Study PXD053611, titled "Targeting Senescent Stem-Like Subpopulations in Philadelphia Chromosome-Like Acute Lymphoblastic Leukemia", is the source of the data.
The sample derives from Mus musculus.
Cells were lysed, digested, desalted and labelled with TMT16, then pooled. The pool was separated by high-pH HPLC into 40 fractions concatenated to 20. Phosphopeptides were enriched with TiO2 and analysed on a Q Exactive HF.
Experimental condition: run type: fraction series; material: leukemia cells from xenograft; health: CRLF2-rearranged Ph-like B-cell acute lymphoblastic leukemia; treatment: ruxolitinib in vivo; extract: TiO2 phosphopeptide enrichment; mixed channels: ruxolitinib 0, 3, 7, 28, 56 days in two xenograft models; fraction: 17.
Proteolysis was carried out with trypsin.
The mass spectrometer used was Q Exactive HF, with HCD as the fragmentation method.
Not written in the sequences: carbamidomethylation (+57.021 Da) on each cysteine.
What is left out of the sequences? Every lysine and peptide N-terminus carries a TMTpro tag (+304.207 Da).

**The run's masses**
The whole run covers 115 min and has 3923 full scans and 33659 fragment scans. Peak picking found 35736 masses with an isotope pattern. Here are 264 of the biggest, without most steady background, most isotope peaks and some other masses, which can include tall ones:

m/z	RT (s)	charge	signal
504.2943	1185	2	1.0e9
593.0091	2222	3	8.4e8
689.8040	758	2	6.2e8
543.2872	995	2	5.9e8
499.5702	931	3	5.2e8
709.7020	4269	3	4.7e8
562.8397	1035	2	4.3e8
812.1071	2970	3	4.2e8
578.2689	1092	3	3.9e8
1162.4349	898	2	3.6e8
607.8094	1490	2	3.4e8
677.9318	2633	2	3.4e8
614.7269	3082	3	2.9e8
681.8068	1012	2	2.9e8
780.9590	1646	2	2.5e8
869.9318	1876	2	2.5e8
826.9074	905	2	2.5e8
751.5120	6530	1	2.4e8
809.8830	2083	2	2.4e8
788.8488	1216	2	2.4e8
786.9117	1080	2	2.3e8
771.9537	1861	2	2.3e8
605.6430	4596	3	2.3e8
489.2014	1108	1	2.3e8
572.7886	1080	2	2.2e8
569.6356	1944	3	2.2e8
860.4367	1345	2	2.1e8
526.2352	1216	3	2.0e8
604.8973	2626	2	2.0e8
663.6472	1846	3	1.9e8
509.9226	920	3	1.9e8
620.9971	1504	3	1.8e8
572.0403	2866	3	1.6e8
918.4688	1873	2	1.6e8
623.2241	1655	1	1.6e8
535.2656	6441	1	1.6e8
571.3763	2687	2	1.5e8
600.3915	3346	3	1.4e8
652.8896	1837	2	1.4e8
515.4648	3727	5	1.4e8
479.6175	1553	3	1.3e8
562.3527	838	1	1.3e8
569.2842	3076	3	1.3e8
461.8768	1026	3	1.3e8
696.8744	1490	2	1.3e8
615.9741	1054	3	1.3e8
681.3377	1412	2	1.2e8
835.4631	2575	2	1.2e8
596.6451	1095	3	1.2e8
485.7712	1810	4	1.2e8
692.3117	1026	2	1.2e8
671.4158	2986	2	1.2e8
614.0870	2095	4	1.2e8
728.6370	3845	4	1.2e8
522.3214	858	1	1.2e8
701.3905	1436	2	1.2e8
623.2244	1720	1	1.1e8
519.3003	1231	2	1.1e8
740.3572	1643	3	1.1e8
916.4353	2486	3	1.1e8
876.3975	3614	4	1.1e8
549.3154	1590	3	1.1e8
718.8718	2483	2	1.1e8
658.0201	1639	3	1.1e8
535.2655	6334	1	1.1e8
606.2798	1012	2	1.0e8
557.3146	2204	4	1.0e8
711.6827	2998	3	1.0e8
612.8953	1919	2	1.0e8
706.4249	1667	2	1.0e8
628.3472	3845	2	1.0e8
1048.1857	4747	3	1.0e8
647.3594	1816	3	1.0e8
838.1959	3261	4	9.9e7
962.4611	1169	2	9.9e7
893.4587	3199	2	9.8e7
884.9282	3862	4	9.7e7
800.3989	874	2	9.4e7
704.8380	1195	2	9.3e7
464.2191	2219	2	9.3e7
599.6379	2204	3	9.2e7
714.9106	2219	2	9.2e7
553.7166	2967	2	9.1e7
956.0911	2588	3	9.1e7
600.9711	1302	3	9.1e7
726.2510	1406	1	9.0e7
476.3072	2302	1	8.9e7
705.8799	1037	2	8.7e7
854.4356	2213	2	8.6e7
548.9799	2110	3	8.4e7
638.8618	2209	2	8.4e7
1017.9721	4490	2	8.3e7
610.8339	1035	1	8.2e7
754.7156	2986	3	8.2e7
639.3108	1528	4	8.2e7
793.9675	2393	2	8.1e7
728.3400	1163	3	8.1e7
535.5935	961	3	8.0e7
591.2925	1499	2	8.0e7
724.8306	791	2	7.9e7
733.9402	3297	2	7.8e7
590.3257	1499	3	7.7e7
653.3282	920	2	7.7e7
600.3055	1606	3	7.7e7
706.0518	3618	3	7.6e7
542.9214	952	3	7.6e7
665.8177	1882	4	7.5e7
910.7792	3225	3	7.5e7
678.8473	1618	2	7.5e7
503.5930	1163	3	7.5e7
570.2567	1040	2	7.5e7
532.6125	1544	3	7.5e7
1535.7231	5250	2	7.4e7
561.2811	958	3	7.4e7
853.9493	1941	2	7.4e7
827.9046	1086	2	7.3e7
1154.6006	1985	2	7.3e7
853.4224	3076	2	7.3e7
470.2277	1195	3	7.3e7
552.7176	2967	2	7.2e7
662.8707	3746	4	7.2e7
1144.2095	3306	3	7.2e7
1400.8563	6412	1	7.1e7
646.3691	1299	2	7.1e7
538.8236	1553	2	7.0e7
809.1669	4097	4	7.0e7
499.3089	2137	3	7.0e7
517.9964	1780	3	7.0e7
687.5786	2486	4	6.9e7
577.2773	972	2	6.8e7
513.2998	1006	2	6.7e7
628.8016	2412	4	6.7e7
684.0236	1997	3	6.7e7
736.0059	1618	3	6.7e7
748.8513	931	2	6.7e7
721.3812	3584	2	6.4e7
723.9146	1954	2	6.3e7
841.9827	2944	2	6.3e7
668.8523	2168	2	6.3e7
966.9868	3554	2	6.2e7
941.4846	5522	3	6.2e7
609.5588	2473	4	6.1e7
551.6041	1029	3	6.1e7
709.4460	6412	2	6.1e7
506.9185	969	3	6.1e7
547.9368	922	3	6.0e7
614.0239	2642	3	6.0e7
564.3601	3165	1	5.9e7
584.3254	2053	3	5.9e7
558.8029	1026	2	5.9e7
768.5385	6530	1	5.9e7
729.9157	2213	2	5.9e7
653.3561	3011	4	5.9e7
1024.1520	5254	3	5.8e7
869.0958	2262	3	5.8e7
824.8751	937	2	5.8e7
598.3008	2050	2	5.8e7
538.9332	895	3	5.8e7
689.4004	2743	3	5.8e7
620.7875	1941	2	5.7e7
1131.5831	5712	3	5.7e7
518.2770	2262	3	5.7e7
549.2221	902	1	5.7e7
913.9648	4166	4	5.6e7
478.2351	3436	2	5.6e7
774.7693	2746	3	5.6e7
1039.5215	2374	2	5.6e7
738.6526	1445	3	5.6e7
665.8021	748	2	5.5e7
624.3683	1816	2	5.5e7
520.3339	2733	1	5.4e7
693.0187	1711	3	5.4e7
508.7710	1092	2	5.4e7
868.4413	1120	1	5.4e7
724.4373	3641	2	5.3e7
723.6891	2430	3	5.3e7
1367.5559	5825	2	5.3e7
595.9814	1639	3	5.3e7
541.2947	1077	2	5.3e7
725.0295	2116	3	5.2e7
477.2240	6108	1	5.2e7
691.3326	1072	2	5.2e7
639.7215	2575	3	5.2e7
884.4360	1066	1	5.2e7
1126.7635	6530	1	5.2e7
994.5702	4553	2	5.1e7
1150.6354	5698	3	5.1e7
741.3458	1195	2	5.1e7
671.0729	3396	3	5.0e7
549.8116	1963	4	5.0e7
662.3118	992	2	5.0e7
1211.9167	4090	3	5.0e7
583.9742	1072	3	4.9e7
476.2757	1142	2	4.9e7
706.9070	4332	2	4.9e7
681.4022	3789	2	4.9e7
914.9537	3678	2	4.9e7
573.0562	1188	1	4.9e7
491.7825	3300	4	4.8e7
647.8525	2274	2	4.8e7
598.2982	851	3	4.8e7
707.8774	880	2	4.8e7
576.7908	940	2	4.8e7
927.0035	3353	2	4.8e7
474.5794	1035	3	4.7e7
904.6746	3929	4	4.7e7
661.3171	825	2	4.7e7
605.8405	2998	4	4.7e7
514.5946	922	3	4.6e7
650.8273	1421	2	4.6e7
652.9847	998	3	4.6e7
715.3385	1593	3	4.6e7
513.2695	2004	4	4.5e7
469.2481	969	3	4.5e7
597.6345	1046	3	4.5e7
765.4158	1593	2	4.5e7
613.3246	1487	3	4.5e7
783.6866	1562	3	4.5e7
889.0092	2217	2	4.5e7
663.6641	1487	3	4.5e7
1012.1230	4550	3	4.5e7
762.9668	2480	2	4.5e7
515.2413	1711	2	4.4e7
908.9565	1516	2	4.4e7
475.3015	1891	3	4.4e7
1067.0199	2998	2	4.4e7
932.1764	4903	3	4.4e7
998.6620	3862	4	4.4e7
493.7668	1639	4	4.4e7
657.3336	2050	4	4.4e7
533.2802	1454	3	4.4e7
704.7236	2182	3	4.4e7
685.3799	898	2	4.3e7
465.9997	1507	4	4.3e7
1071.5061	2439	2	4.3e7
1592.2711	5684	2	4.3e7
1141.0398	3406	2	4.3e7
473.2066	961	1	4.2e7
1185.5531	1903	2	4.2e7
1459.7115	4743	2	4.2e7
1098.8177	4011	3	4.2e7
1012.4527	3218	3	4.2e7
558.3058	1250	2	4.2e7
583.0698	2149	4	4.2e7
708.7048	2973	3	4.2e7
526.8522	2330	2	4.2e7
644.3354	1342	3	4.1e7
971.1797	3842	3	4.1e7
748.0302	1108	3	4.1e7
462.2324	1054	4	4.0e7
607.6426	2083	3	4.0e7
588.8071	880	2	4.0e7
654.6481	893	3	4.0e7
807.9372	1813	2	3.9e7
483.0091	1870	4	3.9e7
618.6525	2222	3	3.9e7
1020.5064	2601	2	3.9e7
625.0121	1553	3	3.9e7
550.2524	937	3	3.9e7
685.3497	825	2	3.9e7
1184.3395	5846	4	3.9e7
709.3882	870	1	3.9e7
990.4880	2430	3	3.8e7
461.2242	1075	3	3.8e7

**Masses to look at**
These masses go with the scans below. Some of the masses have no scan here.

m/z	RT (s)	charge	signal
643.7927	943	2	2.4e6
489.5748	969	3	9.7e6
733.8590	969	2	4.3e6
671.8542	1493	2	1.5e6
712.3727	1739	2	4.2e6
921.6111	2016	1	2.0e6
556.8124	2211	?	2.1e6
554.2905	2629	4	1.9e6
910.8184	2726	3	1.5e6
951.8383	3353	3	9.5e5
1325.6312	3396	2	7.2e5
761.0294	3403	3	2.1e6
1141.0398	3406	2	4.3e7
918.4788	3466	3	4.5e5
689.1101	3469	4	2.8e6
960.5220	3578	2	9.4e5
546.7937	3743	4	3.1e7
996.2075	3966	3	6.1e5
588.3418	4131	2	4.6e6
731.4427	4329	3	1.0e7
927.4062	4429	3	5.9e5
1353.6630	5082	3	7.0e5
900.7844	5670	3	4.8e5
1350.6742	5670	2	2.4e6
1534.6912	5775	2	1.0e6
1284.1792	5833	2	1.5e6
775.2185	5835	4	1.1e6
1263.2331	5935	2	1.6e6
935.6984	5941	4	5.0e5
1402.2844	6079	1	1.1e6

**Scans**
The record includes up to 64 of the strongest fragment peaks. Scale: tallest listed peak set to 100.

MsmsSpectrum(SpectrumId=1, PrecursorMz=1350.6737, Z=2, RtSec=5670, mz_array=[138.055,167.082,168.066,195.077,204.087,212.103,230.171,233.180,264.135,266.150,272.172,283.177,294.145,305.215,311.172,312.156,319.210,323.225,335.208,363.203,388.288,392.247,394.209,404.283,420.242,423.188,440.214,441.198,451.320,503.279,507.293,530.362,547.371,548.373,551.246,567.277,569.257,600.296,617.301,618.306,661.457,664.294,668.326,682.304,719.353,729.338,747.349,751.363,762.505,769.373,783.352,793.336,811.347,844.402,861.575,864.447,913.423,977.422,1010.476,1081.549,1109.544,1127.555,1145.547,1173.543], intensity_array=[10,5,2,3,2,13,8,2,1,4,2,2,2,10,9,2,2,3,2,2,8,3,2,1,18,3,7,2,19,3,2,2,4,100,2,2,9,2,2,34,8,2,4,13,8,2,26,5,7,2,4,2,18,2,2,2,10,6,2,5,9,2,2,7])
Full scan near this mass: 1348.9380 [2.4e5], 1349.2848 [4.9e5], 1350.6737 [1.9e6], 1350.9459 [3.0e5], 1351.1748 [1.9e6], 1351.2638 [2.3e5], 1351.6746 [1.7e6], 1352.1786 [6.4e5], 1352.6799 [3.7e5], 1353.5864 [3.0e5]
Candidates:
- DM(+15.99)DEPS(+79.97)PVPNVEEVTLPK, very strong, 99%
Peak annotations: 451.320 = y1; 548.373 = y2; 661.457 = y3; 762.505 = y4; 861.575 = y5; 420.242 = b1; 567.277 = b2; 682.304 = b3; 811.347 = b4; 530.362 = y2-H2O; 503.279 = b2-CH4SO; 618.306 = b3-CH4SO; 664.294 = b3-H2O; 747.349 = b4-CH4SO; 793.336 = b4-H2O; 844.402 = b5-CH4SO; 977.422 = b6-H3PO4; 1173.543 = b8-H3PO4; 392.247 = a1; 783.352 = a4; 212.103 = internal PN; 311.172 = internal VPN; 440.214 = internal PNVE; 507.293 = internal PVPNV; 569.257 = internal PNVEE; 668.326 = internal PNVEEV; 305.215 = intact tag

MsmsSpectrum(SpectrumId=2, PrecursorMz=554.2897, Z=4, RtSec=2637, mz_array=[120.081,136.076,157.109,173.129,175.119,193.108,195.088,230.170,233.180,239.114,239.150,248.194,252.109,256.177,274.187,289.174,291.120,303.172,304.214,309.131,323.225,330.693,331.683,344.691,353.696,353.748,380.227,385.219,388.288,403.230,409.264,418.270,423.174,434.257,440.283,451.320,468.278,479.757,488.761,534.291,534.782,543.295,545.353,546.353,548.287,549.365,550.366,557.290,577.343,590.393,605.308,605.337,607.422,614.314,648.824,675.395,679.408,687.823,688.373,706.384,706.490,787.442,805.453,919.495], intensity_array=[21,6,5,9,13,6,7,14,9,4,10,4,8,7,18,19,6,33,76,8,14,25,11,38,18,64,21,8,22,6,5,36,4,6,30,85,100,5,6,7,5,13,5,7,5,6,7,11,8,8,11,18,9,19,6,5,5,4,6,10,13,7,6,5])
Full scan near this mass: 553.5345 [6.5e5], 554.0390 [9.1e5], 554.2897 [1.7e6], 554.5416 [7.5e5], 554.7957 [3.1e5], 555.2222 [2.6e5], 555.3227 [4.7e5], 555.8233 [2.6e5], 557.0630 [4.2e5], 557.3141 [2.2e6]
Candidates: none found

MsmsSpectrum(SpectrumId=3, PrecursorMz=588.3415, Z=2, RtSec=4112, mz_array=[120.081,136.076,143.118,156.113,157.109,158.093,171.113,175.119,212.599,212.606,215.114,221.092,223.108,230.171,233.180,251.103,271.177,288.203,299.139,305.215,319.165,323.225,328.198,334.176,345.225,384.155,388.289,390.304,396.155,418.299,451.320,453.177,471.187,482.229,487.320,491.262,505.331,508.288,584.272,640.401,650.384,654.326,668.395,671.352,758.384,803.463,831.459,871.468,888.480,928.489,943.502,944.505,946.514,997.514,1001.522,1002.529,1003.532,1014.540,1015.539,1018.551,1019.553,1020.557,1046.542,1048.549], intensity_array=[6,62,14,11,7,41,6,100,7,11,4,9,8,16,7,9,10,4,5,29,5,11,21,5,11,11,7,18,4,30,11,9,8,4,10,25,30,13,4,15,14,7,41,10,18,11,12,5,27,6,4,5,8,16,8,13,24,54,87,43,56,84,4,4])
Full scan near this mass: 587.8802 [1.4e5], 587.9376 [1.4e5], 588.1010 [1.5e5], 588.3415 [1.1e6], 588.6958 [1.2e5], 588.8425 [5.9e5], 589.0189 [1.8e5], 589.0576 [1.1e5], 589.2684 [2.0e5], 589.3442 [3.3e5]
Candidates:
- LSYYGLR, very strong, 99%
Peak annotations: 175.119 = y1; 288.203 = y2; 345.225 = y3; 508.288 = y4; 671.352 = y5; 758.384 = y6; 418.299 = b1; 505.331 = b2; 668.395 = b3; 831.459 = b4; 888.480 = b5; 157.109 = y1-H2O; 158.093 = y1-NH3; 271.177 = y2-NH3; 328.198 = y3-NH3; 491.262 = y4-NH3; 654.326 = y5-NH3; 487.320 = b2-H2O; 650.384 = b3-H2O; 390.304 = a1; 640.401 = a3; 803.463 = a4; 143.118 = internal GL-CO; 171.113 = internal GL; 221.092 = internal YG; 223.108 = internal SY-CO; 251.103 = internal SY; 334.176 = internal YGL; 384.155 = internal YYG; 471.187 = internal SYYG; 136.076 = imm Y; 305.215 = intact tag

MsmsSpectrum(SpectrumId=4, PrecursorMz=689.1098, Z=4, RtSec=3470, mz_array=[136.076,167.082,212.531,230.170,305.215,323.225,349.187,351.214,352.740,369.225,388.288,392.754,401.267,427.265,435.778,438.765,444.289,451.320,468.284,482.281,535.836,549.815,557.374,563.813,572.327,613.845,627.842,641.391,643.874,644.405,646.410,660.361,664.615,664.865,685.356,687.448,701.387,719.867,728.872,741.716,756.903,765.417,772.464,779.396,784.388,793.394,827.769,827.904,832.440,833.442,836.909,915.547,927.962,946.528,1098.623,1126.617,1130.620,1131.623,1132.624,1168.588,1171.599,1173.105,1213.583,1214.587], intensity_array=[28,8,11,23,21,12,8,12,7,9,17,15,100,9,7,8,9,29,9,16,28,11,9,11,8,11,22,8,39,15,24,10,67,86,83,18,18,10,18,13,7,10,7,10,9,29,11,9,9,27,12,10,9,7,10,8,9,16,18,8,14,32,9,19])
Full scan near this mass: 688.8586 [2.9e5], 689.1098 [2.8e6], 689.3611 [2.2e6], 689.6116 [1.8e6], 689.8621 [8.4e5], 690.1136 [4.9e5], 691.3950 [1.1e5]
Candidates:
- RLSQSSYQDSESLS(+79.97)PPRK, very strong, 98%
Peak annotations: 451.320 = y1; 352.740 = y3^2+; 401.267 = y4^2+; 438.765 = b5^2+; 482.281 = b6^2+; 1126.617 = b7; 563.813 = b7^2+; 627.842 = b8^2+; 685.356 = b9^2+; 728.872 = b10^2+; 793.394 = b11^2+; 836.909 = b12^2+; 687.448 = y3-NH3; 392.754 = y4-NH3^2+; 435.778 = y5-H3PO4^2+; 535.836 = y7-H3PO4^2+; 643.874 = y9-H3PO4^2+; 701.387 = y10-H3PO4^2+; 765.417 = y11-H3PO4^2+; 557.374 = b2-NH3; 644.405 = b3-NH3; 772.464 = b4-NH3; 946.528 = b6-NH3; 719.867 = b10-H2O^2+; 784.388 = b11-H2O^2+; 827.904 = b12-H2O^2+; 927.962 = b14-H3PO4^2+; 1098.623 = a7; 664.615 = p-H3PO4^4+; 351.214 = internal PPR; 136.076 = imm Y; 305.215 = intact tag; 664.865 = p-H3PO4^4+ isotope

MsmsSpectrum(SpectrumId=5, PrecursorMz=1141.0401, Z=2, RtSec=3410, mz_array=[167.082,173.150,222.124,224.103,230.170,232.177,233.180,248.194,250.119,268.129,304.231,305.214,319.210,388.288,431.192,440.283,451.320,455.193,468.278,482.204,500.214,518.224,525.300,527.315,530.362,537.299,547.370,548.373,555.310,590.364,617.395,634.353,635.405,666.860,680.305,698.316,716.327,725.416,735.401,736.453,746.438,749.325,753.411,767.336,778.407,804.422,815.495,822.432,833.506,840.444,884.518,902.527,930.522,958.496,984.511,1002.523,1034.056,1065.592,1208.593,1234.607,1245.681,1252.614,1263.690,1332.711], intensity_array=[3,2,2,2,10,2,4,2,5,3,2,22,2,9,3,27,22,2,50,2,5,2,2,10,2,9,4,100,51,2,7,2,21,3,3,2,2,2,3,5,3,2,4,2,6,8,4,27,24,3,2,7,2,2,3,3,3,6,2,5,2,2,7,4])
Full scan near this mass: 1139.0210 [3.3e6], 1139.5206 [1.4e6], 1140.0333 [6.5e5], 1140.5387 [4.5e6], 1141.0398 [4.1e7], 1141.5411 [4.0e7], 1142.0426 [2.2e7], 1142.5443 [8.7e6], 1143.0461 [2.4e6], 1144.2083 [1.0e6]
Candidates:
- YSPTS(+79.97)PTYS(+79.97)PTSPK, strong, 95%
Peak annotations: 451.320 = y1; 548.373 = y2; 635.405 = y3; 736.453 = y4; 833.506 = y5; 468.278 = b1; 555.310 = b2; 753.411 = b4; 530.362 = y2-H2O; 617.395 = y3-H2O; 815.495 = y5-H2O; 902.527 = y6-H3PO4; 1065.592 = y7-H3PO4; 1263.690 = y9-H3PO4; 537.299 = b2-H2O; 634.353 = b3-H2O; 735.401 = b4-H2O; 822.432 = b5-H3PO4; 440.283 = a1; 527.315 = a2; 725.416 = a4; 305.214 = intact tag

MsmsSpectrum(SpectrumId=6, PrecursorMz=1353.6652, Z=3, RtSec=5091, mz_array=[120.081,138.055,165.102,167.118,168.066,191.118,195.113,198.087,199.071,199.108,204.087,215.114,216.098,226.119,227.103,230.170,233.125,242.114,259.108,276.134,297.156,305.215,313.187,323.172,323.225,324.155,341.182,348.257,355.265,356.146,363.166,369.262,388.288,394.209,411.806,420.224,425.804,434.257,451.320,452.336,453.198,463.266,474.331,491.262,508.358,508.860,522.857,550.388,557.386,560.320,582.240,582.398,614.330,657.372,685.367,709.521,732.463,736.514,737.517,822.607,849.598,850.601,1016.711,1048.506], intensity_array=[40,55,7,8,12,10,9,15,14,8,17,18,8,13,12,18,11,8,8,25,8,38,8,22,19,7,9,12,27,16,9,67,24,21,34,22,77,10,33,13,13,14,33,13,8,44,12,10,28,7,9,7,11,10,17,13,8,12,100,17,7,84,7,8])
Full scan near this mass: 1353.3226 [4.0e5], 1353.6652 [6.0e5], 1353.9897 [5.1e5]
Candidates: no peptide assigned

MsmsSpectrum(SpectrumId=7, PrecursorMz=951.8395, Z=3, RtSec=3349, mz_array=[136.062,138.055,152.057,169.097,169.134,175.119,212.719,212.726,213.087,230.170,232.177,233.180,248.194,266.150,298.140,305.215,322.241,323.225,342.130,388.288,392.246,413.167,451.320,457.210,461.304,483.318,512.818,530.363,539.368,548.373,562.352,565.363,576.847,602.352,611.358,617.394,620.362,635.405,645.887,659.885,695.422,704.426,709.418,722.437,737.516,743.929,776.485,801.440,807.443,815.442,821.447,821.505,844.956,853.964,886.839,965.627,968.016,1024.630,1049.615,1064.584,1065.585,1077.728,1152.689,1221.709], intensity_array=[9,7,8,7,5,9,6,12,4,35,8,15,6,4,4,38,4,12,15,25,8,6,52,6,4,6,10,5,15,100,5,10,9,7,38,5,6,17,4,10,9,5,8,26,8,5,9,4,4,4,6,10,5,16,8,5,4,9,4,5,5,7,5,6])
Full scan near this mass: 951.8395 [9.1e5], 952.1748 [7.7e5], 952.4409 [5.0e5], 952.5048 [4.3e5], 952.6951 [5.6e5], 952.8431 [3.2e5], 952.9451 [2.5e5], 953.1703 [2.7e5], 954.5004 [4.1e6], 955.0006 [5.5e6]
Candidates:
- SKAEQS(+79.97)PVSSDVEVSSPK, very strong, 99%
Peak annotations: 451.320 = y1; 548.373 = y2; 635.405 = y3; 722.437 = y4; 821.505 = y5; 1049.615 = y7; 392.246 = b1; 1024.630 = b4; 512.818 = b4^2+; 1152.689 = b5; 576.847 = b5^2+; 530.363 = y2-H2O; 617.394 = y3-H2O; 704.426 = y4-H2O; 1221.709 = b6-H3PO4; 611.358 = b6-H3PO4^2+; 659.885 = b7-H3PO4^2+; 709.418 = b8-H3PO4^2+; 853.964 = b11-H3PO4^2+; 968.016 = b13-H3PO4^2+; 305.215 = intact tag

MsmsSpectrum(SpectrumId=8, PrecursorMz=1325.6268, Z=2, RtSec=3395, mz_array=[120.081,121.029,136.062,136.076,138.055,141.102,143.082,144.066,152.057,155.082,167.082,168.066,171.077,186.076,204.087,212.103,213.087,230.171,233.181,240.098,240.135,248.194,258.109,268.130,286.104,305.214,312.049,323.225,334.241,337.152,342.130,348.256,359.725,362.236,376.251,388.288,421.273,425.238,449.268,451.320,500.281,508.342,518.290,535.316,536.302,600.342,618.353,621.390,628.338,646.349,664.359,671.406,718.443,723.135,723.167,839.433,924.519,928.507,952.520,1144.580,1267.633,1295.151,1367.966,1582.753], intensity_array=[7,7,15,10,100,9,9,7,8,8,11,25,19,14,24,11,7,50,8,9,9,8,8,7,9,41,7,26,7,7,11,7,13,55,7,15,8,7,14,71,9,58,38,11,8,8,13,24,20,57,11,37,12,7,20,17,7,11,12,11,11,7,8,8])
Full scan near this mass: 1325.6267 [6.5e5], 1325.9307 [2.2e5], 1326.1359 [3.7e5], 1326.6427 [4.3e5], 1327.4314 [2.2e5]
Candidates:
- GSSQPNLS(+79.97)TSYSEQEYGK, weak, 50%
- GSSQPNLST(+79.97)SYSEQEYGK, very weak, 20%
- GSS(+79.97)QPNLSTSYSEQEYGK, very weak, 15%
- GSSQPNLSTS(+79.97)YSEQEYGK, very weak, 10%
Peak annotations, assuming the first: 451.320 = y1; 508.342 = y2; 671.406 = y3; 928.507 = y5; 1144.580 = y7; 362.236 = b1; 449.268 = b2; 536.302 = b3; 664.359 = b4; 518.290 = b3-H2O; 646.349 = b4-H2O; 334.241 = a1; 421.273 = a2; 136.076 = imm Y; 305.214 = intact tag

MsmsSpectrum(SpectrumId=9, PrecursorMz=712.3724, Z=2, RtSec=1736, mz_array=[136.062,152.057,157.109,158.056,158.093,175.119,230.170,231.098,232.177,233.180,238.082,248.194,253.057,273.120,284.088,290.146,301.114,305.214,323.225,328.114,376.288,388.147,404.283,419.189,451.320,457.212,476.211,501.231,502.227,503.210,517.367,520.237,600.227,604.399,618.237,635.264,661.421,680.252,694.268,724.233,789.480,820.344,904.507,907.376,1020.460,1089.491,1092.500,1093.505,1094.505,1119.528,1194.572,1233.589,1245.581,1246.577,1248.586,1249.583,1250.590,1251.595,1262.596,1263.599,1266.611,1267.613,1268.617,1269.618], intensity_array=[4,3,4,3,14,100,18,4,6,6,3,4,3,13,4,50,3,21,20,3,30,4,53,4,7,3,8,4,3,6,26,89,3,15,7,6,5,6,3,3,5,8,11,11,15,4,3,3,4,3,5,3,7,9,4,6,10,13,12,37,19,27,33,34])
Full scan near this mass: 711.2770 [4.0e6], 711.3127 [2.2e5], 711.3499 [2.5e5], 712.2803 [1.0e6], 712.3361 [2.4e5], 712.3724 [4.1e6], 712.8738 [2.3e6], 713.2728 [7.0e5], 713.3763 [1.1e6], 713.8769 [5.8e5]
Candidates:
- VLSGQDTEDR, very strong, 99%
Peak annotations: 175.119 = y1; 290.146 = y2; 419.189 = y3; 520.237 = y4; 635.264 = y5; 820.344 = y7; 907.376 = y8; 1020.460 = y9; 404.283 = b1; 517.367 = b2; 604.399 = b3; 661.421 = b4; 789.480 = b5; 904.507 = b6; 157.109 = y1-H2O; 158.093 = y1-NH3; 273.120 = y2-NH3; 502.227 = y4-H2O; 503.210 = y4-NH3; 618.237 = y5-NH3; 376.288 = a1; 231.098 = internal TE; 301.114 = internal GQD; 388.147 = internal SGQD; 305.214 = intact tag

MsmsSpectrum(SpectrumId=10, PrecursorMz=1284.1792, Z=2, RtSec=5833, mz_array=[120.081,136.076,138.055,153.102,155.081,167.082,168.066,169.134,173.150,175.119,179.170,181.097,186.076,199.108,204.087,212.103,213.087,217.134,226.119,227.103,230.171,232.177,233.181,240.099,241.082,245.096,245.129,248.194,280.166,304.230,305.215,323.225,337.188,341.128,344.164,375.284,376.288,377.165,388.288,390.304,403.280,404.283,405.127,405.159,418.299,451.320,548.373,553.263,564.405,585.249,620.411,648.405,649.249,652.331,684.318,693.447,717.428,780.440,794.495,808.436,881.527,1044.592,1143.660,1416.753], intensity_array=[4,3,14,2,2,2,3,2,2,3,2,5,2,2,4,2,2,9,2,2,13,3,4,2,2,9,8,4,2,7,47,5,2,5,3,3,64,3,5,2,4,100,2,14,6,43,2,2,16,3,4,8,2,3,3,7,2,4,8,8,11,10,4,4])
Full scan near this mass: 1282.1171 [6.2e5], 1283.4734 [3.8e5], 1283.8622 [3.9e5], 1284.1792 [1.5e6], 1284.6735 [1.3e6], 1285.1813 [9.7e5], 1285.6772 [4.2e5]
Candidates:
- VPFCPM(+15.99)VGSEVYSTEIK, very strong, 99%
Peak annotations: 451.320 = y1; 564.405 = y2; 693.447 = y3; 794.495 = y4; 881.527 = y5; 1044.592 = y6; 1143.660 = y7; 1416.753 = y10; 404.283 = b1; 648.405 = b3; 808.436 = b4; 376.288 = a1; 620.411 = a3; 780.440 = a4; 217.134 = internal PF-CO; 245.096 = internal PM(+15.99); 245.129 = internal PF; 344.164 = internal PM(+15.99)V; 405.127 = internal CPM(+15.99); 405.159 = internal PFC; 649.249 = internal PFCPM(+15.99); 120.081 = imm F; 136.076 = imm Y; 305.215 = intact tag

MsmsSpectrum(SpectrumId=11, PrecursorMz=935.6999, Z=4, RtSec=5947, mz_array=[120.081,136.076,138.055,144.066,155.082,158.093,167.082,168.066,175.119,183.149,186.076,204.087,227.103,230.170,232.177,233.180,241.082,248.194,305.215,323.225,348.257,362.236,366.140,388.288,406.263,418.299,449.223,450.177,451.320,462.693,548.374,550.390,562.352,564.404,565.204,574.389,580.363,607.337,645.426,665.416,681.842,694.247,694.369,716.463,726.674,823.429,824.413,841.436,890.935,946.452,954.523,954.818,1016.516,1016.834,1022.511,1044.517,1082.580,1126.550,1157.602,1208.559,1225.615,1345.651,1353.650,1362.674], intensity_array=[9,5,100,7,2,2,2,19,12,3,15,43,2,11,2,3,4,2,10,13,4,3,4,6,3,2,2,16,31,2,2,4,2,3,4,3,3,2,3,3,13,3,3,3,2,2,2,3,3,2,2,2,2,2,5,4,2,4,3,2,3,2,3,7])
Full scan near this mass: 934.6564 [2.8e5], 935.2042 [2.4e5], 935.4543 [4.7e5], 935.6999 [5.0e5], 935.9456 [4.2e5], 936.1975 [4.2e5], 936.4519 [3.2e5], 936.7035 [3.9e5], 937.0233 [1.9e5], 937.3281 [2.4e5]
Candidates:
- TNSSFIQGFVDHVKEDCDR with an N-glycan of about 876 Da, composition not settled, taking the precursor as the M+1 isotope peak, strong, 90%
Peak annotations: 175.119 = y1; 450.177 = y3; 565.204 = y4; 694.247 = y5; 1126.550 = y6; 1225.615 = y7; 1362.674 = y8; 681.842 = y8^2+; 890.935 = y12^2+; 406.263 = b1; 607.337 = b3; 694.369 = b4; 841.436 = b5; 954.523 = b6; 1082.580 = b7; 158.093 = y1-NH3; 1345.651 = y8-NH3; 946.452 = y13-NH3^2+; 823.429 = b5-H2O; 824.413 = b5-NH3; 138.055 = ox HexNAc fragment; 144.066 = ox HexNAc fragment; 168.066 = ox HexNAc-2H2O; 186.076 = ox HexNAc-H2O; 204.087 = ox HexNAc; 366.140 = ox HexHexNAc; 954.818 = Y0^3+; 1022.511 = Y1^3+; 562.352 = internal KE; 120.081 = imm F; 305.215 = intact tag

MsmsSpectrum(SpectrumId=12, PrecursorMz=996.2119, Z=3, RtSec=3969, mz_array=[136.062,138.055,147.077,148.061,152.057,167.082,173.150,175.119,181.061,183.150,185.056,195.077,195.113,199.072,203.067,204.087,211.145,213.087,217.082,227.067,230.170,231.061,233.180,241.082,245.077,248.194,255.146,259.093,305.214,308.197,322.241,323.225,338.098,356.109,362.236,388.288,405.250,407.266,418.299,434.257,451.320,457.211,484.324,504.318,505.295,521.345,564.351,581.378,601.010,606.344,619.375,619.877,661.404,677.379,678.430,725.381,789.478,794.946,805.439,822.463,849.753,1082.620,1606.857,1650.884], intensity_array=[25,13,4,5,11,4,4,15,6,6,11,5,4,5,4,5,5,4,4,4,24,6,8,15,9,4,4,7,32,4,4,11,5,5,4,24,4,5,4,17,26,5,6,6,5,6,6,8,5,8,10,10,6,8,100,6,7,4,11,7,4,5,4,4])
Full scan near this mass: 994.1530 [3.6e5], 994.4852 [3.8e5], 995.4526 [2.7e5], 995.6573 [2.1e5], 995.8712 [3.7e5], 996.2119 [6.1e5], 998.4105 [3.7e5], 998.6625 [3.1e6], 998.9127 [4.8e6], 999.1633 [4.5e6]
Candidates:
- EATAQKPTASSGSTVTT(+79.97)PPPLVR at M+2, very weak, 30%
- EATAQKPTASSGS(+79.97)TVTTPPPLVR at M+2, very weak, 15%
- EATAQKPTASS(+79.97)GSTVTTPPPLVR at M+2, very weak, 15%
- EATAQKPTASSGST(+79.97)VTTPPPLVR at M+2, very weak, 10%
Peak annotations, assuming the first: 175.119 = y1; 484.324 = y4; 581.378 = y5; 678.430 = y6; 434.257 = b1; 505.295 = b2; 606.344 = b3; 677.379 = b4; 805.439 = b5; 619.375 = b6^2+; 564.351 = y5-NH3; 661.404 = y6-NH3; 308.197 = internal PPL; 405.250 = internal PPPL; 407.266 = internal PPLV; 504.318 = internal PPPLV; 305.214 = intact tag; 619.877 = b6^2+ isotope

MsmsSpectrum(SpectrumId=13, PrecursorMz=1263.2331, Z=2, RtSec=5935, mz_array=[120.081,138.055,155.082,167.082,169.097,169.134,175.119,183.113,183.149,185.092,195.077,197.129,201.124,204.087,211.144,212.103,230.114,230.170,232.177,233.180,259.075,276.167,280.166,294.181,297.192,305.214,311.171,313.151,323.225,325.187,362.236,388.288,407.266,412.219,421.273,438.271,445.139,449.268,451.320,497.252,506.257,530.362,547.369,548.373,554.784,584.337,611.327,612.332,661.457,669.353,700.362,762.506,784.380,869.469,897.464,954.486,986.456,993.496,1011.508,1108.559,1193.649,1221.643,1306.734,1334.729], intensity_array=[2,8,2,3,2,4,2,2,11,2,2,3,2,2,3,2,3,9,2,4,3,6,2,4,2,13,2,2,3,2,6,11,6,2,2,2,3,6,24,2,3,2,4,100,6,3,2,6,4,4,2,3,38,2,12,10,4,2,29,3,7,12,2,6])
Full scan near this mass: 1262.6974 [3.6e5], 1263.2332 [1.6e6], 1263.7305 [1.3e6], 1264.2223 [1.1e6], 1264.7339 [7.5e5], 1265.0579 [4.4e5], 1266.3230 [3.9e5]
Candidates:
- GSYGDLGGPIITTQVTIPK, very strong, 99%
Peak annotations: 451.320 = y1; 548.373 = y2; 661.457 = y3; 762.506 = y4; 362.236 = b1; 449.268 = b2; 612.332 = b3; 669.353 = b4; 784.380 = b5; 897.464 = b6; 954.486 = b7; 1011.508 = b8; 1108.559 = b9; 1221.643 = b10; 1334.729 = b11; 530.362 = y2-H2O; 993.496 = b8-H2O; 421.273 = a2; 584.337 = a3; 869.469 = a6; 1193.649 = a10; 1306.734 = a11; 155.082 = internal GP; 183.113 = internal VT-H2O; 183.149 = internal PI-CO; 201.124 = internal VT; 211.144 = internal PI; 212.103 = internal GGP; 230.114 = internal TQ; 325.187 = internal LGGP; 305.214 = intact tag

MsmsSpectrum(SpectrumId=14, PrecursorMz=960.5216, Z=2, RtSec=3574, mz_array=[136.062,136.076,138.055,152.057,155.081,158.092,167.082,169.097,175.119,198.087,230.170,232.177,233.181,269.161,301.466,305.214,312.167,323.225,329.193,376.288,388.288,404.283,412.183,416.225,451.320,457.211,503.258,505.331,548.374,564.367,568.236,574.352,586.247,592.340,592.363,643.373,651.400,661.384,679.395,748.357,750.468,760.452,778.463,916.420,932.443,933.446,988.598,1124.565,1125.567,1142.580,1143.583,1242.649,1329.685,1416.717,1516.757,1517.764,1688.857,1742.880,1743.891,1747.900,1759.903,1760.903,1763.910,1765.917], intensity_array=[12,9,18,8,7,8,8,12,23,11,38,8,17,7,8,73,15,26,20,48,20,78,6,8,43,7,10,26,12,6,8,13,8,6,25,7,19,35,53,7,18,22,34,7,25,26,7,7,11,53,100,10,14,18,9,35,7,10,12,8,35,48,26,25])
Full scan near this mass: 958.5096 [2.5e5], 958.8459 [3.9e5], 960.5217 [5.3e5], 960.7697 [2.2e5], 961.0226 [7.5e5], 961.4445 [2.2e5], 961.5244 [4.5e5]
Candidates:
- VTSSVPLPSGGTSSPSR, very strong, 99%
Peak annotations: 175.119 = y1; 748.357 = y8; 932.443 = y10; 1142.580 = y12; 1516.757 = y16; 404.283 = b1; 505.331 = b2; 592.363 = b3; 679.395 = b4; 778.463 = b5; 988.598 = b7; 158.092 = y1-NH3; 1124.565 = y12-H2O; 574.352 = b3-H2O; 661.384 = b4-H2O; 760.452 = b5-H2O; 376.288 = a1; 564.367 = a3; 651.400 = a4; 750.468 = a5; 305.214 = intact tag; 933.446 = y10 isotope

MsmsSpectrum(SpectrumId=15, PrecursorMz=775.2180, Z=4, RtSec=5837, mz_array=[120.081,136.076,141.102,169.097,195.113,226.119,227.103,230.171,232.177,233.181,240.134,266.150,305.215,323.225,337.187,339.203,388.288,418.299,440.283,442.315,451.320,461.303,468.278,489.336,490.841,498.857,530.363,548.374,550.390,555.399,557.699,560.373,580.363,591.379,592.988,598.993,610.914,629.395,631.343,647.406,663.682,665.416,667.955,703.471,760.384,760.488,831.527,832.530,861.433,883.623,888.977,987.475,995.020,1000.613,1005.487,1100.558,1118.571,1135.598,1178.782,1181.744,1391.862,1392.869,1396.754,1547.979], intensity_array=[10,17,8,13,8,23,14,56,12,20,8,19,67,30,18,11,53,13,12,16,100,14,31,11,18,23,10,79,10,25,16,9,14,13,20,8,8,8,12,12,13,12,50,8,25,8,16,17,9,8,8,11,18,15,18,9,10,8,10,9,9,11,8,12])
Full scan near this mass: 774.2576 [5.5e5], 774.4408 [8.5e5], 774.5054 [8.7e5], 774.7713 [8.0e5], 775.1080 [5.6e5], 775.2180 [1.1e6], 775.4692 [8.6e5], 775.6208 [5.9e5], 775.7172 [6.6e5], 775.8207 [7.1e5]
Candidates:
- YYETGSIKPGVIGGSKPK, very strong, 99%
Peak annotations: 451.320 = y1; 548.374 = y2; 490.841 = y3^2+; 1181.744 = y6; 591.379 = y6^2+; 1547.979 = y10; 468.278 = b1; 631.343 = b2; 760.384 = b3; 861.433 = b4; 1005.487 = b6; 1118.571 = b7; 530.363 = y2-H2O; 987.475 = b6-H2O; 1100.558 = b7-H2O; 440.283 = a1; 136.076 = imm Y; 305.215 = intact tag

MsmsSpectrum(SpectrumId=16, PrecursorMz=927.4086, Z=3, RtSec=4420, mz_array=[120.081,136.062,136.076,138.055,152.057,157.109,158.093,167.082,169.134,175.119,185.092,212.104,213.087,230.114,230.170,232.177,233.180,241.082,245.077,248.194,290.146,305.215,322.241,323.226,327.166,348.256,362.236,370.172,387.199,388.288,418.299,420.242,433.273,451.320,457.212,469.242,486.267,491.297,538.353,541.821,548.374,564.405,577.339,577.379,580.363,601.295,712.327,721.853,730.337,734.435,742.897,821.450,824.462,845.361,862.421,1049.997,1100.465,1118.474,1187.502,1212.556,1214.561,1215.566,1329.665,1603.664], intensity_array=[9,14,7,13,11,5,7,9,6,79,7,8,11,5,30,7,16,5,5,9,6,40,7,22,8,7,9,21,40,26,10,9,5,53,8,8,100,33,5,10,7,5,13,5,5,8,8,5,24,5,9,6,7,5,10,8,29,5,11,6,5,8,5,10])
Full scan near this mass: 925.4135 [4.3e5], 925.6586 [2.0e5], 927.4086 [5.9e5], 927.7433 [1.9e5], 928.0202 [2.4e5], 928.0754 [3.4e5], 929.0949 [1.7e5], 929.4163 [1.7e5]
Candidates:
- KEN(+0.98)T(+79.97)AFS(+79.97)DWSDEDVPDR, moderate, 80%
Peak annotations: 175.119 = y1; 290.146 = y2; 387.199 = y3; 486.267 = y4; 601.295 = y5; 730.337 = y6; 845.361 = y7; 1118.474 = y9; 491.297 = b3^2+; 157.109 = y1-H2O; 158.093 = y1-NH3; 370.172 = y3-NH3; 469.242 = y4-NH3; 712.327 = y6-H2O; 1100.465 = y9-H2O; 185.092 = internal PD-CO; 213.087 = internal PD; 245.077 = internal EN(+0.98); 120.081 = imm F; 305.215 = intact tag

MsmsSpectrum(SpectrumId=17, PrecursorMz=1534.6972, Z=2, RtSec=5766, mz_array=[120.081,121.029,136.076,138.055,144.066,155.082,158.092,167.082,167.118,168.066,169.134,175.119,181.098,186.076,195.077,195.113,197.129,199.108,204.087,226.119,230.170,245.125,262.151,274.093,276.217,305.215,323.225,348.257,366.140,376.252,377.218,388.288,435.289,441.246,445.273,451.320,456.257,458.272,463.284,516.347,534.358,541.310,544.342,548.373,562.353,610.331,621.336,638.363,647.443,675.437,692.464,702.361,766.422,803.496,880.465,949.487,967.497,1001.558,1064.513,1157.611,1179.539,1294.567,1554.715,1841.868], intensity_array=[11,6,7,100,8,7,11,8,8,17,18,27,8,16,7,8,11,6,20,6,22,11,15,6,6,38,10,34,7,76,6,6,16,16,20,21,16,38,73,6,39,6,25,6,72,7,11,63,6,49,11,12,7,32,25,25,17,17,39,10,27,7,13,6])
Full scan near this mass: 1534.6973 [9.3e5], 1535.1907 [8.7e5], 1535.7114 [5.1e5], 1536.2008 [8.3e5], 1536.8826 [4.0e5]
Candidates:
- ASVLQM(+15.99)DS(+79.97)SIFLDDDSNQPM(+15.99)PVSR, weak, 60%
- ASVLQM(+15.99)DSS(+79.97)IFLDDDSNQPM(+15.99)PVSR, very weak, 20%
- ASVLQM(+15.99)DSSIFLDDDS(+79.97)NQPM(+15.99)PVSR, very weak, 10%
Peak annotations, assuming the first: 175.119 = y1; 262.151 = y2; 458.272 = y4; 702.361 = y6; 376.252 = b1; 463.284 = b2; 562.353 = b3; 675.437 = b4; 803.496 = b5; 158.092 = y1-NH3; 245.125 = y2-NH3; 441.246 = y4-NH3; 541.310 = y5-CH4SO; 638.363 = y6-CH4SO; 766.422 = y7-CH4SO; 880.465 = y8-CH4SO; 967.497 = y9-CH4SO; 1294.567 = y22-H2O^2+; 445.273 = b2-H2O; 544.342 = b3-H2O; 1001.558 = b7-CH4SO; 348.257 = a1; 435.289 = a2; 534.358 = a3; 647.443 = a4; 169.134 = internal PV-CO; 197.129 = internal PV; 226.119 = internal QP; 120.081 = imm F; 305.215 = intact tag

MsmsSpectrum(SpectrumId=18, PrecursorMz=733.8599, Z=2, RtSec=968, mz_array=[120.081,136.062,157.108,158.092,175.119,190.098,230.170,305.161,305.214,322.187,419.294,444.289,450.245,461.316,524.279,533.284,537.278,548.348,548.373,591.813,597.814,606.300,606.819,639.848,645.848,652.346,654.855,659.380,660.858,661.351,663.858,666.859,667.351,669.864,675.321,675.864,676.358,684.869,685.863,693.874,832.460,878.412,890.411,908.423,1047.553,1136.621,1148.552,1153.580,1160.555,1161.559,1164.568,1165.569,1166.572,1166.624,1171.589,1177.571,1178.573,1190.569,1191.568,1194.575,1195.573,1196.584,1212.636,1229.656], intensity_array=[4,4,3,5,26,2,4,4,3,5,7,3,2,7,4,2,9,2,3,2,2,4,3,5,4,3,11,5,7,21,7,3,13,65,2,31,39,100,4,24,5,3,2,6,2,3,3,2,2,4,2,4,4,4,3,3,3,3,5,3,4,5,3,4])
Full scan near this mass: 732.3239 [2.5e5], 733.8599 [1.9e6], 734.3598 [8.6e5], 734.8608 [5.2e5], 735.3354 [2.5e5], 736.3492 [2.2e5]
Candidates:
- RSQSS(+79.97)SQFR, strong, 90%
- RSQS(+79.97)SSQFR, very weak, 10%
Peak annotations, assuming the first: 175.119 = y1; 322.187 = y2; 450.245 = y3; 537.278 = y4; 461.316 = b1; 548.348 = b2; 157.108 = y1-H2O; 158.092 = y1-NH3; 305.161 = y2-NH3; 606.300 = y5-H3PO4; 908.423 = y8-H3PO4; 659.380 = b3-NH3; 832.460 = b5-H3PO4; 1047.553 = b7-H3PO4; 524.279 = b7-H3PO4^2+; 597.814 = b8-H3PO4^2+; 684.869 = p-H3PO4^2+; 120.081 = imm F; 305.214 = intact tag

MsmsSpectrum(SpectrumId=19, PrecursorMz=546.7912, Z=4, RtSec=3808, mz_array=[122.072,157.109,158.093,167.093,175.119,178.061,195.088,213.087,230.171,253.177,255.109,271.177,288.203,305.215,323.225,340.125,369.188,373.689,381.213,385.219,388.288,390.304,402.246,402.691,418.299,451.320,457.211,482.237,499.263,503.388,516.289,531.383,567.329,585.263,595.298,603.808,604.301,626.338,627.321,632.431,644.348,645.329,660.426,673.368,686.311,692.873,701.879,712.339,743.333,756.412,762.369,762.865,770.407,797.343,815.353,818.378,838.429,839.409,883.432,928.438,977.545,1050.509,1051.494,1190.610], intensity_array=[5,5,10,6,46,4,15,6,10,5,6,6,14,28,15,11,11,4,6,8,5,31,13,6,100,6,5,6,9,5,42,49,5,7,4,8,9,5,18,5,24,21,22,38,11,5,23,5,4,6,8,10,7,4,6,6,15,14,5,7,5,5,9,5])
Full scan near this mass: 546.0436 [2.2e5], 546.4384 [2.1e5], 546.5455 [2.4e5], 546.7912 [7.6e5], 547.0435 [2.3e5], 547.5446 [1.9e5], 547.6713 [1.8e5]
Candidates:
- LLETTDRPDGHQNNLR at M+1, strong, 85%
Peak annotations: 175.119 = y1; 288.203 = y2; 402.246 = y3; 516.289 = y4; 644.348 = y5; 838.429 = y7; 1050.509 = y9; 603.808 = y10^2+; 762.369 = y13^2+; 883.432 = y15^2+; 418.299 = b1; 531.383 = b2; 660.426 = b3; 977.545 = b6; 567.329 = b7^2+; 673.368 = b9^2+; 701.879 = b10^2+; 770.407 = b11^2+; 157.109 = y1-H2O; 158.093 = y1-NH3; 271.177 = y2-NH3; 385.219 = y3-NH3; 499.263 = y4-NH3; 627.321 = y5-NH3; 595.298 = y10-NH3^2+; 818.378 = y14-NH3^2+; 692.873 = b10-H2O^2+; 390.304 = a1; 503.388 = a2; 632.431 = a3; 167.093 = internal GH-CO; 195.088 = internal GH; 213.087 = internal PD; 369.188 = internal DRP; 305.215 = intact tag; 762.865 = y13^2+ isotope

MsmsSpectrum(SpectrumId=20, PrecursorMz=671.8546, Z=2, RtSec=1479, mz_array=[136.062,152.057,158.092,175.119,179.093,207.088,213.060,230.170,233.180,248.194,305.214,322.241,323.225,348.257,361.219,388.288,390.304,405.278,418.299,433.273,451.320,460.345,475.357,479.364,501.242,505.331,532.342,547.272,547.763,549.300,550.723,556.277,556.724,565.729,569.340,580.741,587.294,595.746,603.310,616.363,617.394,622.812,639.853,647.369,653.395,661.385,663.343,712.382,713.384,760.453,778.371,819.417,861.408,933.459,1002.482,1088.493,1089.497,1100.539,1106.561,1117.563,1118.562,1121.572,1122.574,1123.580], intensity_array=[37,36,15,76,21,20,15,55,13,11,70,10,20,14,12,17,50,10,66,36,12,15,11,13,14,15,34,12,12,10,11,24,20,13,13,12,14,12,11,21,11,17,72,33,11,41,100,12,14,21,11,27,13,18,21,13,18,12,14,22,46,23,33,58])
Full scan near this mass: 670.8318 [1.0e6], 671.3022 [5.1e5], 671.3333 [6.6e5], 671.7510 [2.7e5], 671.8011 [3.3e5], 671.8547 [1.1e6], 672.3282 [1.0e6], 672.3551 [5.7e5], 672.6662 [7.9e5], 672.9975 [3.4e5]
Candidates:
- LM(+15.99)DNSTSVR, very strong, 99%
Peak annotations: 175.119 = y1; 361.219 = y3; 549.300 = y5; 663.343 = y6; 778.371 = y7; 418.299 = b1; 158.092 = y1-NH3; 861.408 = y8-CH4SO; 616.363 = b3-CH4SO; 390.304 = a1; 639.853 = p-CH4SO^2+; 305.214 = intact tag

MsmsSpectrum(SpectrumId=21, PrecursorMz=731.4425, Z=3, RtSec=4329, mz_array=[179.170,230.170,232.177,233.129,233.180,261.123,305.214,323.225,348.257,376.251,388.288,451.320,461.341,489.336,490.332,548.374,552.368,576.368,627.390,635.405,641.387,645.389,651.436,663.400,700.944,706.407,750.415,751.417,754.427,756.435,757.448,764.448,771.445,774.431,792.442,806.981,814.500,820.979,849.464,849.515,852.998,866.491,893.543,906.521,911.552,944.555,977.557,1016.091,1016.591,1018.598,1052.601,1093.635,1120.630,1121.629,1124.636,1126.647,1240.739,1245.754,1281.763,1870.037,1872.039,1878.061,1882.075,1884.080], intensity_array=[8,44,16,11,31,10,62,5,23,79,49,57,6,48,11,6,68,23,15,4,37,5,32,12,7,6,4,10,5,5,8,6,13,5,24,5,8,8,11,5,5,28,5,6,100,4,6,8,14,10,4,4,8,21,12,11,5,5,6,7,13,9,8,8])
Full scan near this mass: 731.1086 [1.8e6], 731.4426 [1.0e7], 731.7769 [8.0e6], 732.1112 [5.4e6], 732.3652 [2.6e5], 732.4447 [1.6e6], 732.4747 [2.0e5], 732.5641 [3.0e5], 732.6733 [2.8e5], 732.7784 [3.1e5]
Candidates:
- ALSSEGKPYVTK, very strong, 99%
Peak annotations: 451.320 = y1; 552.368 = y2; 651.436 = y3; 814.500 = y4; 911.552 = y5; 700.944 = y7^2+; 376.251 = b1; 489.336 = b2; 576.368 = b3; 663.400 = b4; 792.442 = b5; 849.464 = b6; 1281.763 = b7; 641.387 = b7^2+; 771.445 = b9^2+; 820.979 = b10^2+; 893.543 = y5-H2O; 645.389 = b4-H2O; 774.431 = b5-H2O; 348.257 = a1; 461.341 = a2; 548.374 = a3; 635.405 = a4; 764.448 = a5; 233.129 = internal PY-CO; 261.123 = internal PY; 490.332 = internal GK; 706.407 = internal SEGK; 305.214 = intact tag

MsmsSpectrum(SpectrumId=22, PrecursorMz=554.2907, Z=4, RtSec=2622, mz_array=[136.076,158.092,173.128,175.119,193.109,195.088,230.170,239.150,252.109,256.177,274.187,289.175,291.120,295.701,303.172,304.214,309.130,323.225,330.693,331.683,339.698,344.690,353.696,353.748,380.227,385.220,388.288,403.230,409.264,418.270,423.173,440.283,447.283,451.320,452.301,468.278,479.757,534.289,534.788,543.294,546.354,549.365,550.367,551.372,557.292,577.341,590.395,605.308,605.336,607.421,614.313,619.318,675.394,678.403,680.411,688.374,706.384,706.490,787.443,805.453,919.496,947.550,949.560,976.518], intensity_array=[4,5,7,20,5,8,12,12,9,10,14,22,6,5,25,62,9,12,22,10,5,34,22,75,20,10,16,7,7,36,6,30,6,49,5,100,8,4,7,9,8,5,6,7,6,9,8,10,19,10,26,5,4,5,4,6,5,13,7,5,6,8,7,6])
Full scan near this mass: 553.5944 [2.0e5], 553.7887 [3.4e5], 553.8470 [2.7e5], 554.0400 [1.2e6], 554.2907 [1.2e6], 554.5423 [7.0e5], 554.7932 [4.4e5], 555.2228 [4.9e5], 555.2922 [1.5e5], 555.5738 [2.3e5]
Candidates: no confident match

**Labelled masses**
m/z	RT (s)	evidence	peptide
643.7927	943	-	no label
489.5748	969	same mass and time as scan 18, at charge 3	RSQSS(+79.97)SQFR (site uncertain)
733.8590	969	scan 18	RSQSS(+79.97)SQFR (site uncertain)
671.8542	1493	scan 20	LM(+15.99)DNSTSVR
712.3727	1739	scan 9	VLSGQDTEDR
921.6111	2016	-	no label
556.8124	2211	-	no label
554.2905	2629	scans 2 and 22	no label
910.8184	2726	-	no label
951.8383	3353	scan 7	SKAEQS(+79.97)PVSSDVEVSSPK
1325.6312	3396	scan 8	GSSQPNLS(+79.97)TSYSEQEYGK (site uncertain)
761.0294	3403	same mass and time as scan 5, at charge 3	YSPTS(+79.97)PTYS(+79.97)PTSPK
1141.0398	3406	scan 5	YSPTS(+79.97)PTYS(+79.97)PTSPK
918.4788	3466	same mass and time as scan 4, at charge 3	RLSQSSYQDSESLS(+79.97)PPRK
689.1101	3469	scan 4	RLSQSSYQDSESLS(+79.97)PPRK
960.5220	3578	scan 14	VTSSVPLPSGGTSSPSR
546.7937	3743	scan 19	LLETTDRPDGHQNNLR at M+1
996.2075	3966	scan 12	EATAQKPTASSGSTVTT(+79.97)PPPLVR at M+2 (only a guess)
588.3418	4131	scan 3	LSYYGLR
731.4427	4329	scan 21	ALSSEGKPYVTK
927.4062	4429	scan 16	KEN(+0.98)T(+79.97)AFS(+79.97)DWSDEDVPDR (uncertain)
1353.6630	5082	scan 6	no label
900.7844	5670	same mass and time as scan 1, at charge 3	DM(+15.99)DEPS(+79.97)PVPNVEEVTLPK
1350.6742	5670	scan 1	DM(+15.99)DEPS(+79.97)PVPNVEEVTLPK
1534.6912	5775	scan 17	ASVLQM(+15.99)DS(+79.97)SIFLDDDSNQPM(+15.99)PVSR (site uncertain)
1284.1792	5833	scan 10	VPFCPM(+15.99)VGSEVYSTEIK
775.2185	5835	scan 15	YYETGSIKPGVIGGSKPK
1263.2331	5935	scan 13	GSYGDLGGPIITTQVTIPK
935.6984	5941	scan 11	TNSSFIQGFVDHVKEDCDR, glycosylated (about 876 Da of glycan, composition uncertain), taking the precursor as the M+1 isotope peak
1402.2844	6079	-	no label